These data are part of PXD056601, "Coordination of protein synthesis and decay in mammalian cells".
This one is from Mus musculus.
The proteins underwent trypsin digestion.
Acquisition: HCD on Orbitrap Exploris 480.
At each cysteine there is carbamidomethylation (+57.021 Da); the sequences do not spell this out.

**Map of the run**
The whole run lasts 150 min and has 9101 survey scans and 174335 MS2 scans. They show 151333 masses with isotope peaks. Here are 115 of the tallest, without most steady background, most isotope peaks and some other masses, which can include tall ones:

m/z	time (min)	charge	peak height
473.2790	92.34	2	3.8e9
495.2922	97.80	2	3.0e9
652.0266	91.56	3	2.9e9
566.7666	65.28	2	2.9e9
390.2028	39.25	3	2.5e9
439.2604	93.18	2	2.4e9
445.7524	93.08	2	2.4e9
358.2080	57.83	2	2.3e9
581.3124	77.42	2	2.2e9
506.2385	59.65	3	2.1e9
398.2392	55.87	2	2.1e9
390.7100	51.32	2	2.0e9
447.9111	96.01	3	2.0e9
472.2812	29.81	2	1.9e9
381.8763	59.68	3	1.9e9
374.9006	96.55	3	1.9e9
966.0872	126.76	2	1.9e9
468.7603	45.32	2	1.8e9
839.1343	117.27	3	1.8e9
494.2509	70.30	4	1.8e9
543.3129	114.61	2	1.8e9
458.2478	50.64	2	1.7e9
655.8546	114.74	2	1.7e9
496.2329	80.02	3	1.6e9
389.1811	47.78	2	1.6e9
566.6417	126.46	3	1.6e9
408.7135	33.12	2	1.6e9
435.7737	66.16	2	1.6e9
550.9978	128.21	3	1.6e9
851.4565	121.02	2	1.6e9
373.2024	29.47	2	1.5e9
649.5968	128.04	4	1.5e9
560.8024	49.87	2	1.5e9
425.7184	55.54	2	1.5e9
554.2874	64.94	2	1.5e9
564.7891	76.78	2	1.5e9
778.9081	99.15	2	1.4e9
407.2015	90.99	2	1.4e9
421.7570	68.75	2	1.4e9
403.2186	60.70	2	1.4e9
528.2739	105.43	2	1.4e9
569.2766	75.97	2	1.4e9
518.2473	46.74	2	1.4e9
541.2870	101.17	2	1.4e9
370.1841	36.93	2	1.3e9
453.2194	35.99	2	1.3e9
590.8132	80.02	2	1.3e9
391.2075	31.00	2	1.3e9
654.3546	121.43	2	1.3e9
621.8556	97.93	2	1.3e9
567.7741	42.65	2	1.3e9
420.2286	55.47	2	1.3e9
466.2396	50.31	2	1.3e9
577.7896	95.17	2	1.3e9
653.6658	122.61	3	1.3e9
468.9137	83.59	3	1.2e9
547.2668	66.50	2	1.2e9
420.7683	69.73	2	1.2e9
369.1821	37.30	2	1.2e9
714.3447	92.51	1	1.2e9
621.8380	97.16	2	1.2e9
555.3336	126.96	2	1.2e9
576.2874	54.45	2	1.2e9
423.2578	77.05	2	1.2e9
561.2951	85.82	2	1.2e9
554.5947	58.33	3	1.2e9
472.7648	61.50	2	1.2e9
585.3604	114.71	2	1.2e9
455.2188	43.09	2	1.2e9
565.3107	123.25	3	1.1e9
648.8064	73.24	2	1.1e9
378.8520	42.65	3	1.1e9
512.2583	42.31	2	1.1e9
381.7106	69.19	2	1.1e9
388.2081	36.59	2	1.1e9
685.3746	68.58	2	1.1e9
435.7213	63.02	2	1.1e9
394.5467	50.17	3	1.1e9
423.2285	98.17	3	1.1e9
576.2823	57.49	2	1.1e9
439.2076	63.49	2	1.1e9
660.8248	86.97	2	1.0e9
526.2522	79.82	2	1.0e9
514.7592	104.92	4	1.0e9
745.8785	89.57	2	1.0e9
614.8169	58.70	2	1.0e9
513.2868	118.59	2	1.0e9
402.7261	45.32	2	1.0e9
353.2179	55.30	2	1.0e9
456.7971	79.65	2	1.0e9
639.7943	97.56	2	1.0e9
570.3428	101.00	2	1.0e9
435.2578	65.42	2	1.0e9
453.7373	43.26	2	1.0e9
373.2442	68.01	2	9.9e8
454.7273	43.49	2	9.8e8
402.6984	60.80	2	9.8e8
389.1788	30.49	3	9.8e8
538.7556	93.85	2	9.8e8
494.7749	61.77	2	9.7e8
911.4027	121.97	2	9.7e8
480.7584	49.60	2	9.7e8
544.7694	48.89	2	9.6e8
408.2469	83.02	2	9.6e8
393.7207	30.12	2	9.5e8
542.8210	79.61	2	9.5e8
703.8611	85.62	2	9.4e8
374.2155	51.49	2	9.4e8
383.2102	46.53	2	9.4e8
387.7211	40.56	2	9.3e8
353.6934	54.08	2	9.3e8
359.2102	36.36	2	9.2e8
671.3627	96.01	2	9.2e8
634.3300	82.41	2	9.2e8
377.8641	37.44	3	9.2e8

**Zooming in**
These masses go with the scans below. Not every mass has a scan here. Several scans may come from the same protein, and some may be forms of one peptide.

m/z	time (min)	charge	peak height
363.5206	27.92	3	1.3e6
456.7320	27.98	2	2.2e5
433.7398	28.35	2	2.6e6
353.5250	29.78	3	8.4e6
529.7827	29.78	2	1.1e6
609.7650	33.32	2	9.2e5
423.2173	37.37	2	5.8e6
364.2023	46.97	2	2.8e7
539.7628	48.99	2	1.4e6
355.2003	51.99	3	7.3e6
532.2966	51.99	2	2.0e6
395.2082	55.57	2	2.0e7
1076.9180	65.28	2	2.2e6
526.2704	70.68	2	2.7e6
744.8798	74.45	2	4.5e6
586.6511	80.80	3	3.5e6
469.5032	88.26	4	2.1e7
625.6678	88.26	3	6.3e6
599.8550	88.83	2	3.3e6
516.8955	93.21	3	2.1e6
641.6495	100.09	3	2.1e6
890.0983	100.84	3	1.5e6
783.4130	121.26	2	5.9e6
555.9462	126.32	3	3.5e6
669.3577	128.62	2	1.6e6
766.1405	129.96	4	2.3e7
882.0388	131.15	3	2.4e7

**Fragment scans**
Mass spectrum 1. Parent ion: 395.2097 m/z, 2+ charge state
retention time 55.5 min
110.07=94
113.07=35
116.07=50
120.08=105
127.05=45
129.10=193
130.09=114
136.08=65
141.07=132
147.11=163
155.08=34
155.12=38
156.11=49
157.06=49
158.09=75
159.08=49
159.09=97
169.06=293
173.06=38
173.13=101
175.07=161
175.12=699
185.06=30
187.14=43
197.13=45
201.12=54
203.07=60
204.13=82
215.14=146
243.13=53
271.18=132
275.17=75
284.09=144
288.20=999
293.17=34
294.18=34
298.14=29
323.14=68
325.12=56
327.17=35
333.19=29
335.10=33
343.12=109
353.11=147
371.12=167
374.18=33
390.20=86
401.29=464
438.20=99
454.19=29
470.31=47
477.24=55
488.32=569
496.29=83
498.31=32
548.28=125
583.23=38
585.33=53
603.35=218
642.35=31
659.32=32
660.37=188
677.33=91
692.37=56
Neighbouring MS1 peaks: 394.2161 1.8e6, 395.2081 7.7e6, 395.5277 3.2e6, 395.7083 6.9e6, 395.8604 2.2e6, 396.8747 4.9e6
Explained peaks:
| m/z | ion |
|---|---|
| 175.12 | y1 |
| 288.20 | y2 |
| 401.29 | y3 |
| 488.32 | y4 |
| 603.35 | y5 |
| 660.37 | y6 |
| 158.09 | y1-NH3 |
| 271.18 | y2-NH3 |
| 470.31 | y4-H2O |
| 585.33 | y5-H2O |
| 293.17 | y5-H2O^2 |
| 642.35 | y6-H2O |
| 169.06 | b2-H2O |
| 284.09 | b3-H2O |
| 371.12 | b4-H2O |
| 159.08 | a2 |
| 173.06 | int(GD) |
| 173.13 | int(SL-CO) |
| 175.07 | int(DS-CO) |
| 185.06 | int(DS-H2O) |
| 201.12 | int(SL) |
| 203.07 | int(DS) |
Matches:
- EGDSLLR: almost certain
From: Protein transport protein Sec31A (Sec31a, Q3UPL0)
Further peaks fit a co-eluting peptide: ANHMEVLDAGK, 3+, precursor 395.53. Ions: y1 147.11, y2 204.13, y3 275.17, b3 323.14, b4 454.19, b5 583.23

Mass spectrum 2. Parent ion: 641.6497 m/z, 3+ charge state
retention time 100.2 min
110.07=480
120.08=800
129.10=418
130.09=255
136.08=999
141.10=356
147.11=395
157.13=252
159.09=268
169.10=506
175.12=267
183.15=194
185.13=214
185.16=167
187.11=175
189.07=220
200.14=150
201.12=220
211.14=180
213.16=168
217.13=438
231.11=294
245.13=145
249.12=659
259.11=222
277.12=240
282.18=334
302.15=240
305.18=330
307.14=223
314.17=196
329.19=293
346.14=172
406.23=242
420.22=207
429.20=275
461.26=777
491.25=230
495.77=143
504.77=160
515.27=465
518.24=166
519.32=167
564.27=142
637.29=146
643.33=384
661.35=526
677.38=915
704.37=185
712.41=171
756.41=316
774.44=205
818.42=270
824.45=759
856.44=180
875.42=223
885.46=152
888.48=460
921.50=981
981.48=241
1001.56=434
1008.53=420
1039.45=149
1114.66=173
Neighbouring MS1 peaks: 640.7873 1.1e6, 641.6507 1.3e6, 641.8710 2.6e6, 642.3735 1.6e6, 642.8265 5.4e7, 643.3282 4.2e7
Explained peaks:
| m/z | ion |
|---|---|
| 175.12 | y1 |
| 329.19 | y3 |
| 515.27 | y4 |
| 643.33 | y5 |
| 756.41 | y6 |
| 885.46 | y7 |
| 211.14 | b2 |
| 564.27 | b5 |
| 875.42 | b8 |
| 183.15 | a2 |
| 110.07 | imm(H) |
| 136.08 | imm(Y) |
| 159.09 | imm(W) |
Matches:
- IPHTDPVDYELQWGPR: almost certain
From: Non-structural maintenance of chromosomes element 3 homolog (Nsmce3, Q9CPR8)
Further peaks fit a co-eluting peptide: APIINIGIADTGK, 2+, precursor 641.87. Ions: y1 147.11, b2 169.10, b3 282.18, y3 305.18, y5 491.25, y7 661.35, y8 774.44, y9 888.48, y10 1001.56

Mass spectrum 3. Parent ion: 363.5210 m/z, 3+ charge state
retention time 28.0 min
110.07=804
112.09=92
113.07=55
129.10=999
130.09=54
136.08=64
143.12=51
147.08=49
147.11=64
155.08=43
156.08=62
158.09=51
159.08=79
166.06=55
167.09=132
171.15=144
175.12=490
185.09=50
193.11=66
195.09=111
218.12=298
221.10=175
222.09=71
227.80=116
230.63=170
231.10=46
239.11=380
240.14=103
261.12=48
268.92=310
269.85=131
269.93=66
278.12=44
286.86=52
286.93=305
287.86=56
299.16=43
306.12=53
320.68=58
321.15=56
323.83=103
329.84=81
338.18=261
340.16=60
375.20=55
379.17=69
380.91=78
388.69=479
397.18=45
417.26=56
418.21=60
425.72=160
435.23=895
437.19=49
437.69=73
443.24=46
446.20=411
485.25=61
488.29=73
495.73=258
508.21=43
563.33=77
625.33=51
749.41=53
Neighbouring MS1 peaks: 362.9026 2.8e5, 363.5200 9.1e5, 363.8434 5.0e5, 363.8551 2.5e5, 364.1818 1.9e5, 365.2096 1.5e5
Explained peaks:
| m/z | ion |
|---|---|
| 175.12 | y1 |
| 338.18 | y2 |
| 435.23 | y3 |
| 218.12 | y3^2 |
| 563.33 | y4 |
| 375.20 | y6^2 |
| 425.72 | y7^2 |
| 329.84 | y8^3 |
| 239.11 | b2 |
| 340.16 | b3 |
| 397.18 | b4 |
| 158.09 | y1-NH3 |
| 321.15 | y2-NH3 |
| 418.21 | y3-NH3 |
| 485.25 | y8-H2O^2 |
| 221.10 | b2-H2O |
| 379.17 | b4-H2O |
| 508.21 | b5-H2O |
| 159.08 | int(TG) |
| 261.12 | int(PY) |
| 110.07 | imm(H) |
| 112.09 | imm(R-NH3) |
| 136.08 | imm(Y) |
Matches:
- THTGEKPYR: almost certain
From: a variant or close relative of Zinc finger protein 431 (Znf431, E9QAG8)

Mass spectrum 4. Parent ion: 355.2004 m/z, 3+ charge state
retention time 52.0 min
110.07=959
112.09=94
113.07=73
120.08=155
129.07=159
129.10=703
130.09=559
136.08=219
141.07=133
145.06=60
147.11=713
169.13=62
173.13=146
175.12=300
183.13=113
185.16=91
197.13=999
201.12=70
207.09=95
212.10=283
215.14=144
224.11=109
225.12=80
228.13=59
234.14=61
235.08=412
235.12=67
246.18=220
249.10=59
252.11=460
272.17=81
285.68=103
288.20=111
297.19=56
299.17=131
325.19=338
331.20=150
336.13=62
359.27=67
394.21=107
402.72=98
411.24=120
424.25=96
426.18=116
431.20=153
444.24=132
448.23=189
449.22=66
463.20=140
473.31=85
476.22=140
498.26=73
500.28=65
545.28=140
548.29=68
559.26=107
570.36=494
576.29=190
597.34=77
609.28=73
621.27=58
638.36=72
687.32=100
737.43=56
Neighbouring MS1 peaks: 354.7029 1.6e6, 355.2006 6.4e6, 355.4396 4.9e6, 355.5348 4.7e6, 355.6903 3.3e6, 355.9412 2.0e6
Explained peaks:
| m/z | ion |
|---|---|
| 147.11 | y1 |
| 246.18 | y2 |
| 359.27 | y3 |
| 473.31 | y4 |
| 570.36 | y5 |
| 285.68 | y5^2 |
| 411.24 | y7^2 |
| 129.10 | y1-H2O |
| 130.09 | y1-NH3 |
| 402.72 | y7-NH3^2 |
| 225.12 | b2-H2O |
| 476.22 | b4-H2O |
| 687.32 | b6-H2O |
| 215.14 | a2 |
| 325.19 | int(PNI) |
| 424.25 | int(PNIV) |
| 463.20 | int(NHPN) |
| 110.07 | imm(H) |
Matches:
- ELNHPNIVK: almost certain
From: Cyclin-dependent kinase 2 (Cdk2, P97377)

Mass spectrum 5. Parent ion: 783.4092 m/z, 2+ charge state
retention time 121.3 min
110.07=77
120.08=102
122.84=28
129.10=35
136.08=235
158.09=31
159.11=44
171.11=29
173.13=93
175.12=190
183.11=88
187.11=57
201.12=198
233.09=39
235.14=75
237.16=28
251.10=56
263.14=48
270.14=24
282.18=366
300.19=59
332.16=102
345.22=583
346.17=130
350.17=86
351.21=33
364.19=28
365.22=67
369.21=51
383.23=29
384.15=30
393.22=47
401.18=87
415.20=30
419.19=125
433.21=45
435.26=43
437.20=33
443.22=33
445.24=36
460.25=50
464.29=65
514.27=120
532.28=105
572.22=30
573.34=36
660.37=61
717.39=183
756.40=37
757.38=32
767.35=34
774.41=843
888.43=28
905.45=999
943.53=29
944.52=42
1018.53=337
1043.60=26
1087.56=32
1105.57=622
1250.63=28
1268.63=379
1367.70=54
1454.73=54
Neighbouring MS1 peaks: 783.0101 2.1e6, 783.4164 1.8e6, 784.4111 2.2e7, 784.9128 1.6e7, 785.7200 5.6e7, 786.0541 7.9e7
Explained peaks: nothing assigned
Matches: unidentified

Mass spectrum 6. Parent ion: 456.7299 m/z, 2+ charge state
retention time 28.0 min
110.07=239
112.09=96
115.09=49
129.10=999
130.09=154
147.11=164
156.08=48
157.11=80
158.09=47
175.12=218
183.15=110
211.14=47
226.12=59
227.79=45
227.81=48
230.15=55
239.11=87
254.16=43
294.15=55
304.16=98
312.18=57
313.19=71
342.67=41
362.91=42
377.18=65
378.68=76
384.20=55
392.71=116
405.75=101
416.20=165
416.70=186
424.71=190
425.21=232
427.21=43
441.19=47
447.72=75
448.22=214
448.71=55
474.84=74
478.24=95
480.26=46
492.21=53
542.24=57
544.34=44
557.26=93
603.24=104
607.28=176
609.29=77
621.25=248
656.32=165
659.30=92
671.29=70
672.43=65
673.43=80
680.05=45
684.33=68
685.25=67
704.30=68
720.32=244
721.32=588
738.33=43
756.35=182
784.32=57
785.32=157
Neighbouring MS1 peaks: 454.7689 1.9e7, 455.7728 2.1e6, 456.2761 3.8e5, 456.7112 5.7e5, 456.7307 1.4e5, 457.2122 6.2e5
Explained peaks:
| m/z | ion |
|---|---|
| 175.12 | y1 |
| 304.16 | y2 |
| 659.30 | y5 |
| 756.35 | y6 |
| 378.68 | y6^2 |
| 254.16 | b2 |
| 480.26 | b4 |
| 609.29 | b5 |
| 738.33 | b6 |
| 157.11 | y1-H2O |
| 158.09 | y1-NH3 |
| 720.32 | b6-H2O |
| 721.32 | b6-NH3 |
| 447.72 | precursor-H2O^2 |
| 448.22 | precursor-NH3^2 |
| 112.09 | imm(R-NH3) |
Matches:
- RPPEEER: almost certain
From: Phospholipid-transporting ATPase (Atp8b2, D3YXQ5)

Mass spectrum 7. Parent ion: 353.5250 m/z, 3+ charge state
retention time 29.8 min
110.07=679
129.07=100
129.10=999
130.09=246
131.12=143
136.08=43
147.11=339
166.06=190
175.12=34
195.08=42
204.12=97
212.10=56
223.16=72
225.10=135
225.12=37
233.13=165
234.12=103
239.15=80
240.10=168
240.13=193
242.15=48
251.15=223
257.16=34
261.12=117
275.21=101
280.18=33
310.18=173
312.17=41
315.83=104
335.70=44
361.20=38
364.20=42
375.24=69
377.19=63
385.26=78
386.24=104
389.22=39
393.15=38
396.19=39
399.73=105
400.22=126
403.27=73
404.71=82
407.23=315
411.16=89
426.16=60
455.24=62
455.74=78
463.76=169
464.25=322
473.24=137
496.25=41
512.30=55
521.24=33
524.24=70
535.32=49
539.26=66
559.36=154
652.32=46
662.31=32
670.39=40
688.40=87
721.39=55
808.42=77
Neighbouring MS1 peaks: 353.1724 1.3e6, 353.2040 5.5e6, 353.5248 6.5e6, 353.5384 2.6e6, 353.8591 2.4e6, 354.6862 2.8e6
Explained peaks:
| m/z | ion |
|---|---|
| 147.11 | y1 |
| 310.18 | y2 |
| 407.23 | y3 |
| 204.12 | y3^2 |
| 535.32 | y4 |
| 721.39 | y6 |
| 361.20 | y6^2 |
| 808.42 | y7 |
| 404.71 | y7^2 |
| 473.24 | y8^2 |
| 315.83 | y8^3 |
| 251.15 | b2 |
| 524.24 | b5 |
| 129.10 | y1-H2O |
| 130.09 | y1-NH3 |
| 389.22 | y3-H2O |
| 377.19 | b4-H2O |
| 223.16 | a2 |
| 496.25 | a5 |
| 110.07 | imm(H) |
| 136.08 | imm(Y) |
Matches:
- IHSGEKPYK: highly likely
- LHSGEKPYK: less likely
These differ only by I and L, which have the same mass.
From: a variant or close relative of Zinc finger protein 431 (Znf431, E9QAG8)

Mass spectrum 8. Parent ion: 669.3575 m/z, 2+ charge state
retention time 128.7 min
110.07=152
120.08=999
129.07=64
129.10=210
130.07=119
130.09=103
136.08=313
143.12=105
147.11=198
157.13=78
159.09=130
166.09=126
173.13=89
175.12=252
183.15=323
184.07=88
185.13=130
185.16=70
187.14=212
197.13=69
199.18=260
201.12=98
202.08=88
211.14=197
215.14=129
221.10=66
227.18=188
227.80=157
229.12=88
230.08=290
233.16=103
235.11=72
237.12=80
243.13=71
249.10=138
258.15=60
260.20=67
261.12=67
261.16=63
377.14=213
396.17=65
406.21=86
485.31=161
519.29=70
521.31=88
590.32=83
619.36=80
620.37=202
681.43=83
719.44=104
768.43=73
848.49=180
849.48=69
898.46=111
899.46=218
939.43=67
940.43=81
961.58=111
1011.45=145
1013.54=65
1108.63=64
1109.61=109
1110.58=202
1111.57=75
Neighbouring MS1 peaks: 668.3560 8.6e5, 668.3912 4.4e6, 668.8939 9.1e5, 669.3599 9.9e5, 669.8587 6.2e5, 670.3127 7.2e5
Explained peaks:
| m/z | ion |
|---|---|
| 147.11 | y1 |
| 260.20 | y2 |
| 521.31 | y4 |
| 620.37 | y5 |
| 719.44 | y6 |
| 848.49 | y7 |
| 961.58 | y8 |
| 1108.63 | y9 |
| 230.08 | b2 |
| 377.14 | b3 |
| 129.10 | y1-H2O |
| 130.09 | y1-NH3 |
| 202.08 | a2 |
| 120.08 | imm(F) |
Matches:
- NDFLEVVNFLK: almost certain
From: Protein-associating with the carboxyl-terminal domain of ezrin (Scyl3, Q9DBQ7)

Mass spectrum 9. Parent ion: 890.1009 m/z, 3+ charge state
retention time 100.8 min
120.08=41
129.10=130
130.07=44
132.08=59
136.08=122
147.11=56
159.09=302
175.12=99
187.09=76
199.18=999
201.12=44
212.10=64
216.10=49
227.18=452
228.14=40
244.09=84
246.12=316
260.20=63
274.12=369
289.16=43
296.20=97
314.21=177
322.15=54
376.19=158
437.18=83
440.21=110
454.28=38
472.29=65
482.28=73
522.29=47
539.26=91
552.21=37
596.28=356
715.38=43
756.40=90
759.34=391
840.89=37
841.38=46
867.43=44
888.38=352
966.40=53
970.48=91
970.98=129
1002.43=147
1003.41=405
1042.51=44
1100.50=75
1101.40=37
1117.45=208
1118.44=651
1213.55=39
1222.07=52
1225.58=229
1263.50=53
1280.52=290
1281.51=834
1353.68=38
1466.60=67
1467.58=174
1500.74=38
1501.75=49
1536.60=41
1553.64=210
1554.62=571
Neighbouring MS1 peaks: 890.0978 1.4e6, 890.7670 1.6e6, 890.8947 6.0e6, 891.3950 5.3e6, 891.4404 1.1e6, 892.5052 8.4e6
Explained peaks:
| m/z | ion |
|---|---|
| 147.11 | y1 |
| 260.20 | y2 |
| 522.29 | y4 |
| 756.40 | y6 |
| 1225.58 | y10 |
| 1353.68 | y11 |
| 1500.74 | y12 |
| 970.48 | y16^2 |
| 1042.51 | y18^2 |
| 227.18 | b2 |
| 129.10 | y1-H2O |
| 867.43 | y7-NH3 |
| 199.18 | a2 |
| 440.21 | int(PNLD) |
| 120.08 | imm(F) |
| 970.98 | y16^2+i |
| 1501.75 | y12+i |
Matches:
- ILNEDGSPNLDFKPEDQPHFDIK: highly likely
From: Neudesin (Nenf, Q9CQ45)
Further peaks fit a co-eluting peptide: LISWYDNEYGYSNR, 2+, precursor 890.40. Ions: y1 175.12, y2 289.16, b3 314.21, y3 376.19, y4 539.26, y5 596.28, y6 759.34, y7 888.38, y8 1002.43, y9 1117.45, y10 1280.52, y11 1466.60, y12 1553.64

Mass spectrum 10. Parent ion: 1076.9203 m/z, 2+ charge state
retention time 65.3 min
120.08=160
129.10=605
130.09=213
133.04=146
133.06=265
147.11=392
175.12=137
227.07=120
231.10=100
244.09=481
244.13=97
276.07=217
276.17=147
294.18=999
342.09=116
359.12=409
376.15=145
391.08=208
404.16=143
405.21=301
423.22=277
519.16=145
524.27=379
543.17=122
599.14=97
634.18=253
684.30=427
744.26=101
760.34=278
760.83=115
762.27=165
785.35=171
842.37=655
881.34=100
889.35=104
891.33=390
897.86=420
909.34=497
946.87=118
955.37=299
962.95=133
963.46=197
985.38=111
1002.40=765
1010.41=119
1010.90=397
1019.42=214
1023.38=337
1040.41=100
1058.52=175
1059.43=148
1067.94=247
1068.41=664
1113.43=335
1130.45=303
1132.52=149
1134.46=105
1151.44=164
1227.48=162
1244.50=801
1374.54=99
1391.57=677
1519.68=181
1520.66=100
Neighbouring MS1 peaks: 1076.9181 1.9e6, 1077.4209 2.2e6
Explained peaks:
| m/z | ion |
|---|---|
| 147.11 | y1 |
| 294.18 | y2 |
| 423.22 | y3 |
| 524.27 | y4 |
| 684.30 | y5 |
| 785.35 | y6 |
| 842.37 | y7 |
| 1002.40 | y8 |
| 1130.45 | y9 |
| 1244.50 | y10 |
| 1391.57 | y11 |
| 1519.68 | y12 |
| 760.34 | y12^2 |
| 897.86 | y14^2 |
| 955.37 | y15^2 |
| 1019.42 | y16^2 |
| 244.09 | b2 |
| 359.12 | b3 |
| 634.18 | b5 |
| 762.27 | b6 |
| 909.34 | b7 |
| 1023.38 | b8 |
| 1151.44 | b9 |
| 129.10 | y1-H2O |
| 130.09 | y1-NH3 |
| 276.17 | y2-H2O |
| 405.21 | y3-H2O |
| 985.38 | y8-NH3 |
| 1113.43 | y9-NH3 |
| 1227.48 | y10-NH3 |
| 1374.54 | y11-NH3 |
| 889.35 | y14-NH3^2 |
| 946.87 | y15-NH3^2 |
| 1010.41 | y16-H2O^2 |
| 1010.90 | y16-NH3^2 |
| 227.07 | b2-NH3 |
| 342.09 | b3-NH3 |
| 744.26 | b6-H2O |
| 891.33 | b7-H2O |
| 1068.41 | precursor-NH3^2 |
| 231.10 | int(TE) |
| 244.13 | int(DK) |
| 276.07 | int(DC) |
| 404.16 | int(CDK) |
| 120.08 | imm(F) |
| 133.04 | imm(C(cam)) |
Matches:
- DQDCDKFNQCGTCTEFK: almost certain
From: Cathepsin Z (Ctsz, Q9WUU7)

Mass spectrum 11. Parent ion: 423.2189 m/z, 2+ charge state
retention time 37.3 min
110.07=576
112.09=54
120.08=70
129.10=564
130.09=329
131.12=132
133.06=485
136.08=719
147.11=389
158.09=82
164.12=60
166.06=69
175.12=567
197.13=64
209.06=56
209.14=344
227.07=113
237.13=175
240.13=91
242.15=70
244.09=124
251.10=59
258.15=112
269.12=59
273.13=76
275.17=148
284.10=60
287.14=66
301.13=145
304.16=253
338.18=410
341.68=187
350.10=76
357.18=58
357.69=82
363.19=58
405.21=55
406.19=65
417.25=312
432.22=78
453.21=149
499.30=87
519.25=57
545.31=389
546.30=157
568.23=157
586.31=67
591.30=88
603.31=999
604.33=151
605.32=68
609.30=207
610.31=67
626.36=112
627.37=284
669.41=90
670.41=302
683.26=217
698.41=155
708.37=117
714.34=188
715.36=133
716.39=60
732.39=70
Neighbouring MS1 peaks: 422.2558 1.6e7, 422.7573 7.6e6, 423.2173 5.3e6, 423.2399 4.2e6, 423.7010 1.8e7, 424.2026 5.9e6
Explained peaks:
| m/z | ion |
|---|---|
| 175.12 | y1 |
| 338.18 | y2 |
| 453.21 | y3 |
| 609.30 | y5 |
| 708.37 | y6 |
| 237.13 | b2 |
| 158.09 | y1-NH3 |
| 209.14 | a2 |
| 110.07 | imm(H) |
| 112.09 | imm(R-NH3) |
| 136.08 | imm(Y) |
Matches:
- HVVGDYR: highly likely
From: Non-structural maintenance of chromosomes element 3 homolog (Nsmce3, Q9CPR8)

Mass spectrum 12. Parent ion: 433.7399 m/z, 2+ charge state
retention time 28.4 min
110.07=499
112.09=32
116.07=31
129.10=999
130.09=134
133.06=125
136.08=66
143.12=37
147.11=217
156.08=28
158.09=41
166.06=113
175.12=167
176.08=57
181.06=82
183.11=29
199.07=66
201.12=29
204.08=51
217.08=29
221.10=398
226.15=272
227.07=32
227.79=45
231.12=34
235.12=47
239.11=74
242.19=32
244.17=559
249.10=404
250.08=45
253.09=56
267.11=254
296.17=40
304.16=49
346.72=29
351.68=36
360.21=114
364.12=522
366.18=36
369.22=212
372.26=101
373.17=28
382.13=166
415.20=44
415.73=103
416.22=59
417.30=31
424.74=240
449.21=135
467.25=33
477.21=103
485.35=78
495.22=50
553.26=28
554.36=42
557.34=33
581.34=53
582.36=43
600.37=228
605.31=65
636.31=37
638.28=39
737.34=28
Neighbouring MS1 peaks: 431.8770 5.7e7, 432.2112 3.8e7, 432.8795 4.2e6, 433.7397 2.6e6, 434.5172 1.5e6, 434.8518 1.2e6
Explained peaks:
| m/z | ion |
|---|---|
| 147.11 | y1 |
| 244.17 | y2 |
| 372.26 | y3 |
| 485.35 | y4 |
| 600.37 | y5 |
| 369.22 | y6^2 |
| 267.11 | b2 |
| 382.13 | b3 |
| 495.22 | b4 |
| 129.10 | y1-H2O |
| 130.09 | y1-NH3 |
| 226.15 | y2-H2O |
| 582.36 | y5-H2O |
| 360.21 | y6-H2O^2 |
| 249.10 | b2-H2O |
| 364.12 | b3-H2O |
| 477.21 | b4-H2O |
| 351.68 | b6-H2O^2 |
| 239.11 | a2 |
| 424.74 | precursor-H2O^2 |
| 242.19 | int(LK) |
| 253.09 | int(HD) |
| 366.18 | int(HDL) |
| 110.07 | imm(H) |
Matches:
- EHDLKPK: almost certain
From: Large ribosomal subunit protein mL52 (Mrpl52, Q9D0Y8)

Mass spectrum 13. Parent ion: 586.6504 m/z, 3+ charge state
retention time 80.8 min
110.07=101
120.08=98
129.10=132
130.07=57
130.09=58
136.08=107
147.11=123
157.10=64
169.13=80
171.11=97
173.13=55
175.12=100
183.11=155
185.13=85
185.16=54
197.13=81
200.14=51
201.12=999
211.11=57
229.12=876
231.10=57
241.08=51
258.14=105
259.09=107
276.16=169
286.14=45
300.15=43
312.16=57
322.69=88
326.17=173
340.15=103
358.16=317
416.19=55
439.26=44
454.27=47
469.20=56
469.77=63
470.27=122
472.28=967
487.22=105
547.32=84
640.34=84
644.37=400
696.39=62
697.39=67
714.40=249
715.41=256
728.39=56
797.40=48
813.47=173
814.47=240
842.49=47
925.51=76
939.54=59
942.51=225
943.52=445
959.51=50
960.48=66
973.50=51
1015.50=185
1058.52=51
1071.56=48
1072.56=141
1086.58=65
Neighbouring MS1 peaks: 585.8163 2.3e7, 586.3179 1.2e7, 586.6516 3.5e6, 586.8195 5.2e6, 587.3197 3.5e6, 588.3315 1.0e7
Explained peaks:
| m/z | ion |
|---|---|
| 175.12 | y1 |
| 547.32 | y5 |
| 644.37 | y6 |
| 322.69 | y6^2 |
| 728.39 | b6 |
| 1015.50 | b9 |
Matches:
- IRLDTETEGVPSTAIR: highly likely
From: Cyclin-dependent kinase 2 (Cdk2, P97377)
Further peaks fit a co-eluting peptide: VEEVELPVEK, 2+, precursor 585.82. Ions: y1 147.11, b2 229.12, y2 276.16, b3 358.16, y4 472.28, y6 714.40, y7 813.47, y8 942.51, y9 1071.56

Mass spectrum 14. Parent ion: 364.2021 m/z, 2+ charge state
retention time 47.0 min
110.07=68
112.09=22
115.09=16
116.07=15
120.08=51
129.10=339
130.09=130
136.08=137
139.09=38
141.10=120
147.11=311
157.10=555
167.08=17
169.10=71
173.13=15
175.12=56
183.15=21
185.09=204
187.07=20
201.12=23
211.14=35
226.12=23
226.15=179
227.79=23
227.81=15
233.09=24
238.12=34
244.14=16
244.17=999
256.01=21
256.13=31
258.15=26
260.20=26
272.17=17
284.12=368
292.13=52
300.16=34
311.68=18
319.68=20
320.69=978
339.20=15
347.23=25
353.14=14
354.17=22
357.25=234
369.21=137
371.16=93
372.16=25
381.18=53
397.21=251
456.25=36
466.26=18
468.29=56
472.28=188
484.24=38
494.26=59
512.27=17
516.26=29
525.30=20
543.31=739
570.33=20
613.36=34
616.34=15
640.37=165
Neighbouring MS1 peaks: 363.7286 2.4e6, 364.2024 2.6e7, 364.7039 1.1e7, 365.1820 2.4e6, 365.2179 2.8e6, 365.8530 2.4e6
Explained peaks:
| m/z | ion |
|---|---|
| 147.11 | y1 |
| 244.17 | y2 |
| 357.25 | y3 |
| 472.28 | y4 |
| 543.31 | y5 |
| 640.37 | y6 |
| 320.69 | y6^2 |
| 185.09 | b2 |
| 256.13 | b3 |
| 371.16 | b4 |
| 484.24 | b5 |
| 129.10 | y1-H2O |
| 130.09 | y1-NH3 |
| 226.15 | y2-H2O |
| 525.30 | y5-H2O |
| 311.68 | y6-H2O^2 |
| 167.08 | b2-H2O |
| 238.12 | b3-H2O |
| 353.14 | b4-H2O |
| 157.10 | a2 |
| 456.25 | a5 |
| 141.10 | int(PA-CO) |
| 169.10 | int(PA) |
| 183.15 | int(LP-CO) |
| 187.07 | int(AD) |
| 211.14 | int(LP) |
| 284.12 | int(PAD) |
| 300.16 | int(ADL) |
| 397.21 | int(PADL) |
Matches:
- SPADLPK: almost certain
From: Cathepsin Z (Ctsz, Q9WUU7)

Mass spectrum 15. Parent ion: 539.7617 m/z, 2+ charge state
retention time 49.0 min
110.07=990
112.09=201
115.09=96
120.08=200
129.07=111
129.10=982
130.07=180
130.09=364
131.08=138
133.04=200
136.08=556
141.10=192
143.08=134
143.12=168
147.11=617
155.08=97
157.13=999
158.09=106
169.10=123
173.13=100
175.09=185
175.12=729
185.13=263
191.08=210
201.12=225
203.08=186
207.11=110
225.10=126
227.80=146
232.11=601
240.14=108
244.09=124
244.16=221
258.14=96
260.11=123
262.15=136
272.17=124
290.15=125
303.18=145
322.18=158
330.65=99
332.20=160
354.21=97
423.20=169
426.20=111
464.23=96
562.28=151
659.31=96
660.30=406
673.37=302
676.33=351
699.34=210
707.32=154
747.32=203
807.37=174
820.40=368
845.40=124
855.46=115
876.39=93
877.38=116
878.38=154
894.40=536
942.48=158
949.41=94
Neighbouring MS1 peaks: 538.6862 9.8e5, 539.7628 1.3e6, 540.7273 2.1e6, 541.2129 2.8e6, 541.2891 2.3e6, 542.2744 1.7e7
Explained peaks:
| m/z | ion |
|---|---|
| 147.11 | y1 |
| 332.20 | y3 |
| 562.28 | y5 |
| 676.33 | y6 |
| 807.37 | y7 |
| 894.40 | y8 |
| 185.13 | b2 |
| 129.10 | y1-H2O |
| 130.09 | y1-NH3 |
| 201.12 | y2-NH3 |
| 659.31 | y6-NH3 |
| 876.39 | y8-H2O |
| 877.38 | y8-NH3 |
| 157.13 | a2 |
| 244.16 | a3 |
Matches:
- ALSMNTENAK: almost certain
From: Sodium bicarbonate cotransporter 3 (Slc4a7, Q8BTY2)

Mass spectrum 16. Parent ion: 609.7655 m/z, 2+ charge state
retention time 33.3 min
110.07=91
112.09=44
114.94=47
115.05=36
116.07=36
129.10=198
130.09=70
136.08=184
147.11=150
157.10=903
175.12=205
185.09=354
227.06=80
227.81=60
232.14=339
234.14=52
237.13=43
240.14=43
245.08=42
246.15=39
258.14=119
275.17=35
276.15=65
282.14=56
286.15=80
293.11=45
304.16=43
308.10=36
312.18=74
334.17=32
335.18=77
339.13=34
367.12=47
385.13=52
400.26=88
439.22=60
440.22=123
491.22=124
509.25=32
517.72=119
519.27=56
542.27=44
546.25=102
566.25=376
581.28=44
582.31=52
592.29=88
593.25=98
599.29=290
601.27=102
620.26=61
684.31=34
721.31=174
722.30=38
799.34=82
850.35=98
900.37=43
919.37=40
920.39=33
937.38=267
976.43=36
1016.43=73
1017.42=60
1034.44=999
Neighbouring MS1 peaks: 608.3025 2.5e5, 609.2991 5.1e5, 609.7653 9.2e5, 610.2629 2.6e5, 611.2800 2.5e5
Explained peaks:
| m/z | ion |
|---|---|
| 175.12 | y1 |
| 232.14 | y2 |
| 491.22 | y5 |
| 620.26 | y6 |
| 721.31 | y7 |
| 850.35 | y8 |
| 937.38 | y9 |
| 1034.44 | y10 |
| 517.72 | y10^2 |
| 566.25 | y11^2 |
| 185.09 | b2 |
| 282.14 | b3 |
| 919.37 | y9-H2O |
| 1016.43 | y10-H2O |
| 1017.42 | y10-NH3 |
| 157.10 | a2 |
| 112.09 | imm(R-NH3) |
Matches:
- SPPSETEGSDGR: almost certain
From: Phosphatidylinositol 5-phosphate 4-kinase type-2 gamma (Pip4k2c, Q91XU3)

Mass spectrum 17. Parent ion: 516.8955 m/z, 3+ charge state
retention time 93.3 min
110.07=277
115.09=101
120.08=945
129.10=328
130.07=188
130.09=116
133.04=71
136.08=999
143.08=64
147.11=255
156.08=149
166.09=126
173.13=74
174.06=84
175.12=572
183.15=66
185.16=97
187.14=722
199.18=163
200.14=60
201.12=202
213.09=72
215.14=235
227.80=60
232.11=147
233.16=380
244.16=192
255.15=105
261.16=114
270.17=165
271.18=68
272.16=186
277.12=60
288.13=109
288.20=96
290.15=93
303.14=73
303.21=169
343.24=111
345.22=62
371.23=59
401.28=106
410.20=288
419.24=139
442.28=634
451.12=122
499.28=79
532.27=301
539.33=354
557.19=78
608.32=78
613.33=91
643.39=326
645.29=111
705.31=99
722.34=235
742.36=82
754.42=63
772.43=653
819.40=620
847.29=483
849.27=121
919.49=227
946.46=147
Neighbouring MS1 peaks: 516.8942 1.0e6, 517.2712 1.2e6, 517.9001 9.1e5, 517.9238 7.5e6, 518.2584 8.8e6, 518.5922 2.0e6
Explained peaks: nothing assigned
Matches: none found

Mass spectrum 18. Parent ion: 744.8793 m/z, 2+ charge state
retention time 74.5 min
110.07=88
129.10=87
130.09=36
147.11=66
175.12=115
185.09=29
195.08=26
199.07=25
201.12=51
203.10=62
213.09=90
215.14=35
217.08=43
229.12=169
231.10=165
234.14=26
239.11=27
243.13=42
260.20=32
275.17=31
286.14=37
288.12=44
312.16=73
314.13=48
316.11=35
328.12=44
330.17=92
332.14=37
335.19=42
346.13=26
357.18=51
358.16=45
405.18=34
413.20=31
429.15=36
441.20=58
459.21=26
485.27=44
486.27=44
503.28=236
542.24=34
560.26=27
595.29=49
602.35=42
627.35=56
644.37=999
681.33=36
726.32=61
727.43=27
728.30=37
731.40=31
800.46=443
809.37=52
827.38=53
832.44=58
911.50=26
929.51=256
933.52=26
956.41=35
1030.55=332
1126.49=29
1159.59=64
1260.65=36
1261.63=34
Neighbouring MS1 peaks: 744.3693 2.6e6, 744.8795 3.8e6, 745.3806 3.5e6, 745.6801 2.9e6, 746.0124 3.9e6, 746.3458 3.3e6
Relative to scan 13, the neutral mass is about 269.19 Da lighter. The peaks in common include scan 13's y1 and y6. Shifted by that mass: scan 13's b6 to 459.21 (b4 here).
Explained peaks:
| m/z | ion |
|---|---|
| 175.12 | y1 |
| 644.37 | y6 |
| 800.46 | y8 |
| 929.51 | y9 |
| 1030.55 | y10 |
| 1159.59 | y11 |
| 1260.65 | y12 |
| 229.12 | b2 |
| 330.17 | b3 |
| 459.21 | b4 |
| 560.26 | b5 |
| 627.35 | y6-NH3 |
| 911.50 | y9-H2O |
| 312.16 | b3-H2O |
| 441.20 | b4-H2O |
| 542.24 | b5-H2O |
| 728.30 | b7-H2O |
| 827.38 | b8-H2O |
| 201.12 | a2 |
| 185.09 | int(PS) |
| 199.07 | int(DT-H2O) |
| 203.10 | int(TE-CO) |
| 213.09 | int(TE-H2O) |
| 217.08 | int(DT) |
| 231.10 | int(TE) |
| 286.14 | int(EGV) |
| 288.12 | int(TEG) |
| 314.13 | int(TET-H2O) |
| 328.12 | int(DTE-H2O) |
| 332.14 | int(TET) |
| 346.13 | int(DTE) |
| 357.18 | int(PSTA) |
Matches:
- LDTETEGVPSTAIR: almost certain
From: Cyclin-dependent kinase 2 (Cdk2, P97377)

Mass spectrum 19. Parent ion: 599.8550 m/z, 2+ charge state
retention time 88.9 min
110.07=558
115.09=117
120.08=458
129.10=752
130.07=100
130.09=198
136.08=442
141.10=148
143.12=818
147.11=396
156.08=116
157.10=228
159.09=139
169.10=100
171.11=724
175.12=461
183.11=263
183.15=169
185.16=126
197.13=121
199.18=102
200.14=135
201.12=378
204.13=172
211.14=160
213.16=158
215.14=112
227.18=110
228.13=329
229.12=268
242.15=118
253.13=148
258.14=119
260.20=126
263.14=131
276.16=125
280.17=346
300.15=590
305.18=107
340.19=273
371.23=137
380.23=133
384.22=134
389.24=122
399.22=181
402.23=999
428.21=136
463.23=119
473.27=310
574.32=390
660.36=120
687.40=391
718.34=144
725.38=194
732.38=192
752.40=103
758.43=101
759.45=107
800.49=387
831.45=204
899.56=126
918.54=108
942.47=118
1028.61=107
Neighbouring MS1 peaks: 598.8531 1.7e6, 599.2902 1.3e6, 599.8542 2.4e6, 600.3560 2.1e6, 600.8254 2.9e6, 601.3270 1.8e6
Explained peaks:
| m/z | ion |
|---|---|
| 147.11 | y1 |
| 204.13 | y2 |
| 305.18 | y3 |
| 402.23 | y4 |
| 473.27 | y5 |
| 574.32 | y6 |
| 687.40 | y7 |
| 800.49 | y8 |
| 899.56 | y9 |
| 171.11 | b2 |
| 300.15 | b3 |
| 399.22 | b4 |
| 129.10 | y1-H2O |
| 130.09 | y1-NH3 |
| 384.22 | y4-H2O |
| 143.12 | a2 |
Matches:
- AVEVLLTAPTGK: almost certain
From: DNA helicase B (Helb, Q6NVF4)
Further peaks fit a co-eluting peptide: AAVQVLDDIEK, 2+, precursor 600.83. Ions: b3 242.15, y2 276.16, y3 389.24, y6 732.38, y7 831.45

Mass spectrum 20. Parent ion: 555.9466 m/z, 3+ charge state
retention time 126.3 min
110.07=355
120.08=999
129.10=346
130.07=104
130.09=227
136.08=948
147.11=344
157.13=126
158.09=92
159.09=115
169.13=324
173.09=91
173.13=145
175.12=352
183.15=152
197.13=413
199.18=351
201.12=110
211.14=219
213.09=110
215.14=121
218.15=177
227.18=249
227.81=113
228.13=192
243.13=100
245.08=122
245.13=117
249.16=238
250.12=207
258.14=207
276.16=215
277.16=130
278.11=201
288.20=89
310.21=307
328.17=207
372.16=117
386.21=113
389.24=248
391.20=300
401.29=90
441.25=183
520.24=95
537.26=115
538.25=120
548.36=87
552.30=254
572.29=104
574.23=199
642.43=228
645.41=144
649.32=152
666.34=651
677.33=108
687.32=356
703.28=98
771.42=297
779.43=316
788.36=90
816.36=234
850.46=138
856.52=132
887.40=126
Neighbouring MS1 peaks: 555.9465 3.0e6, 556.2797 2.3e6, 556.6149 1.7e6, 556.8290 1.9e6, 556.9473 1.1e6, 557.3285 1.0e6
Explained peaks:
| m/z | ion |
|---|---|
| 147.11 | y1 |
| 276.16 | y2 |
| 389.24 | y3 |
| 552.30 | y4 |
| 666.34 | y5 |
| 779.43 | y6 |
| 850.46 | y7 |
| 211.14 | b2 |
| 310.21 | b3 |
| 441.25 | b4 |
| 572.29 | b5 |
| 687.32 | b6 |
| 816.36 | b7 |
| 887.40 | b8 |
| 129.10 | y1-H2O |
| 130.09 | y1-NH3 |
| 258.14 | y2-H2O |
| 130.07 | y2-NH3^2 |
| 649.32 | y5-NH3 |
| 183.15 | a2 |
| 788.36 | a7 |
| 328.17 | int(PVM) |
| 391.20 | int(LNY) |
| 520.24 | int(NYLE) |
| 574.23 | int(PVMMD) |
| 703.28 | int(PVMMDE) |
| 136.08 | imm(Y) |
Matches:
- LPVMMDEALNYLEK: almost certain
From: Dolichyl-phosphate beta-glucosyltransferase (Alg5, Q9DB25)

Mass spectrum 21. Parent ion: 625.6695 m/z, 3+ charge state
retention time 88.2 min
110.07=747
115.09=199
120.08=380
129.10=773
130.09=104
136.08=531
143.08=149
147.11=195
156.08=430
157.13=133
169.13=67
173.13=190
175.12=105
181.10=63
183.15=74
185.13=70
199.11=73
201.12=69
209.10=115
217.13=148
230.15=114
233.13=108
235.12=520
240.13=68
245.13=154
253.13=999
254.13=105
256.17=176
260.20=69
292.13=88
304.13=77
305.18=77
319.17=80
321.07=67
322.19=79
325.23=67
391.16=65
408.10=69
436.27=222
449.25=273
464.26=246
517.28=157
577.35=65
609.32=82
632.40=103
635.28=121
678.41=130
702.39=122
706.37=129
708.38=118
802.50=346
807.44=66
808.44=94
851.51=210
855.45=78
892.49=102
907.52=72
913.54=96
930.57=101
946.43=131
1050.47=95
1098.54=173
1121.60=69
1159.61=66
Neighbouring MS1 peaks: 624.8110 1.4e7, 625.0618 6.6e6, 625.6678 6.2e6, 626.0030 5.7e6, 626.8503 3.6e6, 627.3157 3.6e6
Explained peaks:
| m/z | ion |
|---|---|
| 156.08 | y1 |
| 253.13 | y2 |
| 449.25 | y4 |
| 577.35 | y5 |
| 892.49 | y8 |
| 706.37 | y12^2 |
| 143.08 | b2 |
| 256.17 | b3 |
| 464.26 | b5 |
| 708.38 | b7 |
| 855.45 | b8 |
| 1098.54 | b10 |
| 235.12 | y2-H2O |
| 115.09 | a2 |
| 436.27 | a5 |
| 322.19 | int(LAH) |
| 325.23 | int(KPV) |
| 391.16 | int(FQD) |
| 635.28 | int(PFFQD) |
| 110.07 | imm(H) |
| 120.08 | imm(F) |
Matches:
- AALAHPFFQDVTKPVPH: almost certain
From: Cyclin-dependent kinase 2 (Cdk2, P97377)

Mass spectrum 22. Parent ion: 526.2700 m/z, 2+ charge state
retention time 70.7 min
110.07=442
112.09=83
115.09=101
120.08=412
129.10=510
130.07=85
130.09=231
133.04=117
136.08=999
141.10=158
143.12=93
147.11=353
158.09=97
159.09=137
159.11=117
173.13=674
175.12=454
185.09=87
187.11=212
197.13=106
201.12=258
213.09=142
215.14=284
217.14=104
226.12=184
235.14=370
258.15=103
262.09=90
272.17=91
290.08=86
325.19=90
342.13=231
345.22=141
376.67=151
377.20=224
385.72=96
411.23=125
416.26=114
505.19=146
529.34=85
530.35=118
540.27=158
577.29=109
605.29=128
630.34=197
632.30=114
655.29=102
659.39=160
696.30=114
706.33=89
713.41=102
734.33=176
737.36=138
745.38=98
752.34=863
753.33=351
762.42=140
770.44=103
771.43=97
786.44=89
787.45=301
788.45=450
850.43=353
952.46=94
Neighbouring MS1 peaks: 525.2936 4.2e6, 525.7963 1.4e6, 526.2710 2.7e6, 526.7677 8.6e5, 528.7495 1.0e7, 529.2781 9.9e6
Explained peaks:
| m/z | ion |
|---|---|
| 147.11 | y1 |
| 411.23 | y3 |
| 540.27 | y4 |
| 655.29 | y5 |
| 752.34 | y6 |
| 376.67 | y6^2 |
| 952.46 | y8 |
| 187.11 | b2 |
| 129.10 | y1-H2O |
| 130.09 | y1-NH3 |
| 734.33 | y6-H2O |
| 159.11 | a2 |
| 342.13 | int(PDE) |
| 505.19 | int(PDEY) |
| 136.08 | imm(Y) |
Matches:
- VSIPDEYTK: almost certain
From: DNA helicase B (Helb, Q6NVF4)
Further peaks fit a co-eluting peptide: YVQELAAVR, 2+, precursor 524.79. Ions: y1 175.12, y3 345.22, y4 416.26, y5 529.34, y7 786.44

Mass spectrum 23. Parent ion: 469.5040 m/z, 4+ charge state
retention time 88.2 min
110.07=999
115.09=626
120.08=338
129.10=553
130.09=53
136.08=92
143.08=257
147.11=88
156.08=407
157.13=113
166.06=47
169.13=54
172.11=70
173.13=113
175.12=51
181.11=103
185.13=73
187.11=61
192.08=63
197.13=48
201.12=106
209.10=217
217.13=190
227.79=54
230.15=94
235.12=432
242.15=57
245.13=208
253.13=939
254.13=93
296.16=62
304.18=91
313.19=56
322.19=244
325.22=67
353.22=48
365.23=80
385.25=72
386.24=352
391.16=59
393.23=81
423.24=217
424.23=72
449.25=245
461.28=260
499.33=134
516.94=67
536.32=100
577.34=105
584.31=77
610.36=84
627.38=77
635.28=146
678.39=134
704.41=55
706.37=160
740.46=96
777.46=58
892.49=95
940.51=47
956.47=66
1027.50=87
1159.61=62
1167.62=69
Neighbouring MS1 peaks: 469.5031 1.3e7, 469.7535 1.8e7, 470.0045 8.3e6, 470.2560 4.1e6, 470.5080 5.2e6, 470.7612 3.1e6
Same neutral mass as scan 21, at another charge and at about the same time. The peaks in common include scan 21's b2, y1, y2, y4, y5, y8 and y12^2.
Explained peaks:
| m/z | ion |
|---|---|
| 156.08 | y1 |
| 253.13 | y2 |
| 449.25 | y4 |
| 577.34 | y5 |
| 678.39 | y6 |
| 777.46 | y7 |
| 892.49 | y8 |
| 1167.62 | y10 |
| 584.31 | y10^2 |
| 706.37 | y12^2 |
| 516.94 | y13^3 |
| 143.08 | b2 |
| 235.12 | y2-H2O |
| 115.09 | a2 |
| 157.13 | int(AL-CO) |
| 169.13 | int(PV-CO) |
| 173.13 | int(VT-CO) |
| 181.11 | int(AH-CO) |
| 185.13 | int(AL) |
| 197.13 | int(PV) |
| 201.12 | int(VT) |
| 209.10 | int(AH) |
| 217.13 | int(PF-CO) |
| 230.15 | int(TK) |
| 245.13 | int(PF) |
| 322.19 | int(LAH) |
| 325.22 | int(KPV) |
| 391.16 | int(FQD) |
| 393.23 | int(ALAH) |
| 635.28 | int(PFFQD) |
| 110.07 | imm(H) |
| 120.08 | imm(F) |
Matches:
- AALAHPFFQDVTKPVPH: almost certain
From: Cyclin-dependent kinase 2 (Cdk2, P97377)

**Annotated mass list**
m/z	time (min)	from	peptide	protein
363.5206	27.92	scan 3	THTGEKPYR	a variant or close relative of Znf431
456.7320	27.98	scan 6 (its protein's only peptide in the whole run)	RPPEEER	Atp8b2 (rests on one peptide)
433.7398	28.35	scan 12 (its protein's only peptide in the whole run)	EHDLKPK	Mrpl52 (rests on one peptide)
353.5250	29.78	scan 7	IHSGEKPYK	a variant or close relative of Znf431
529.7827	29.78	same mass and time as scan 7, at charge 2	IHSGEKPYK	a variant or close relative of Znf431
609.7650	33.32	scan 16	SPPSETEGSDGR	Pip4k2c
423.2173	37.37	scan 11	HVVGDYR	Nsmce3
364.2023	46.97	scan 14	SPADLPK	Ctsz
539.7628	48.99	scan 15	ALSMNTENAK	Slc4a7
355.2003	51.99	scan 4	ELNHPNIVK	Cdk2
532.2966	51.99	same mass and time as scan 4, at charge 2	ELNHPNIVK	Cdk2
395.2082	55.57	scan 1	EGDSLLR	Sec31a
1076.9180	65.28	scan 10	DQDCDKFNQCGTCTEFK	Ctsz
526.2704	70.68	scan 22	VSIPDEYTK	Helb
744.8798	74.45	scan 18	LDTETEGVPSTAIR	Cdk2
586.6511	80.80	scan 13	IRLDTETEGVPSTAIR	Cdk2
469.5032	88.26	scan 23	AALAHPFFQDVTKPVPH	Cdk2
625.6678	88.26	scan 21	AALAHPFFQDVTKPVPH	Cdk2
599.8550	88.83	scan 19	AVEVLLTAPTGK	Helb
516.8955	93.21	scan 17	unknown	-
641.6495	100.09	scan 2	IPHTDPVDYELQWGPR	Nsmce3
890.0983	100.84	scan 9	ILNEDGSPNLDFKPEDQPHFDIK	Nenf
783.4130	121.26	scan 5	unknown	-
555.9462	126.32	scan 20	LPVMMDEALNYLEK	Alg5
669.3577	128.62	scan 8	NDFLEVVNFLK	Scyl3
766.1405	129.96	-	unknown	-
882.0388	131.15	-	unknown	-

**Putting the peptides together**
- Scans 2 and 11: 2 peptides of Non-structural maintenance of chromosomes element 3 homolog (Nsmce3, Q9CPR8). These scans cover residues 88-94 and 212-227 of its 279 residues.
- Scans 3 and 7: 2 peptides of Zinc finger protein 431 (Znf431, E9QAG8) or of its close relatives.
- Scans 4, 13, 18, 21 and 23: 4 peptides of Cyclin-dependent kinase 2 (Cdk2, P97377). These scans cover residues 35-50, 57-65 and 327-343 of its 346 residues.
- Scans 10 and 14: 2 peptides of Cathepsin Z (Ctsz, Q9WUU7). These scans cover residues 60-66 and 163-179 of its 306 residues.
- Scans 19 and 22: 2 peptides of DNA helicase B (Helb, Q6NVF4). These scans cover residues 60-68 and 512-523 of its 1074 residues.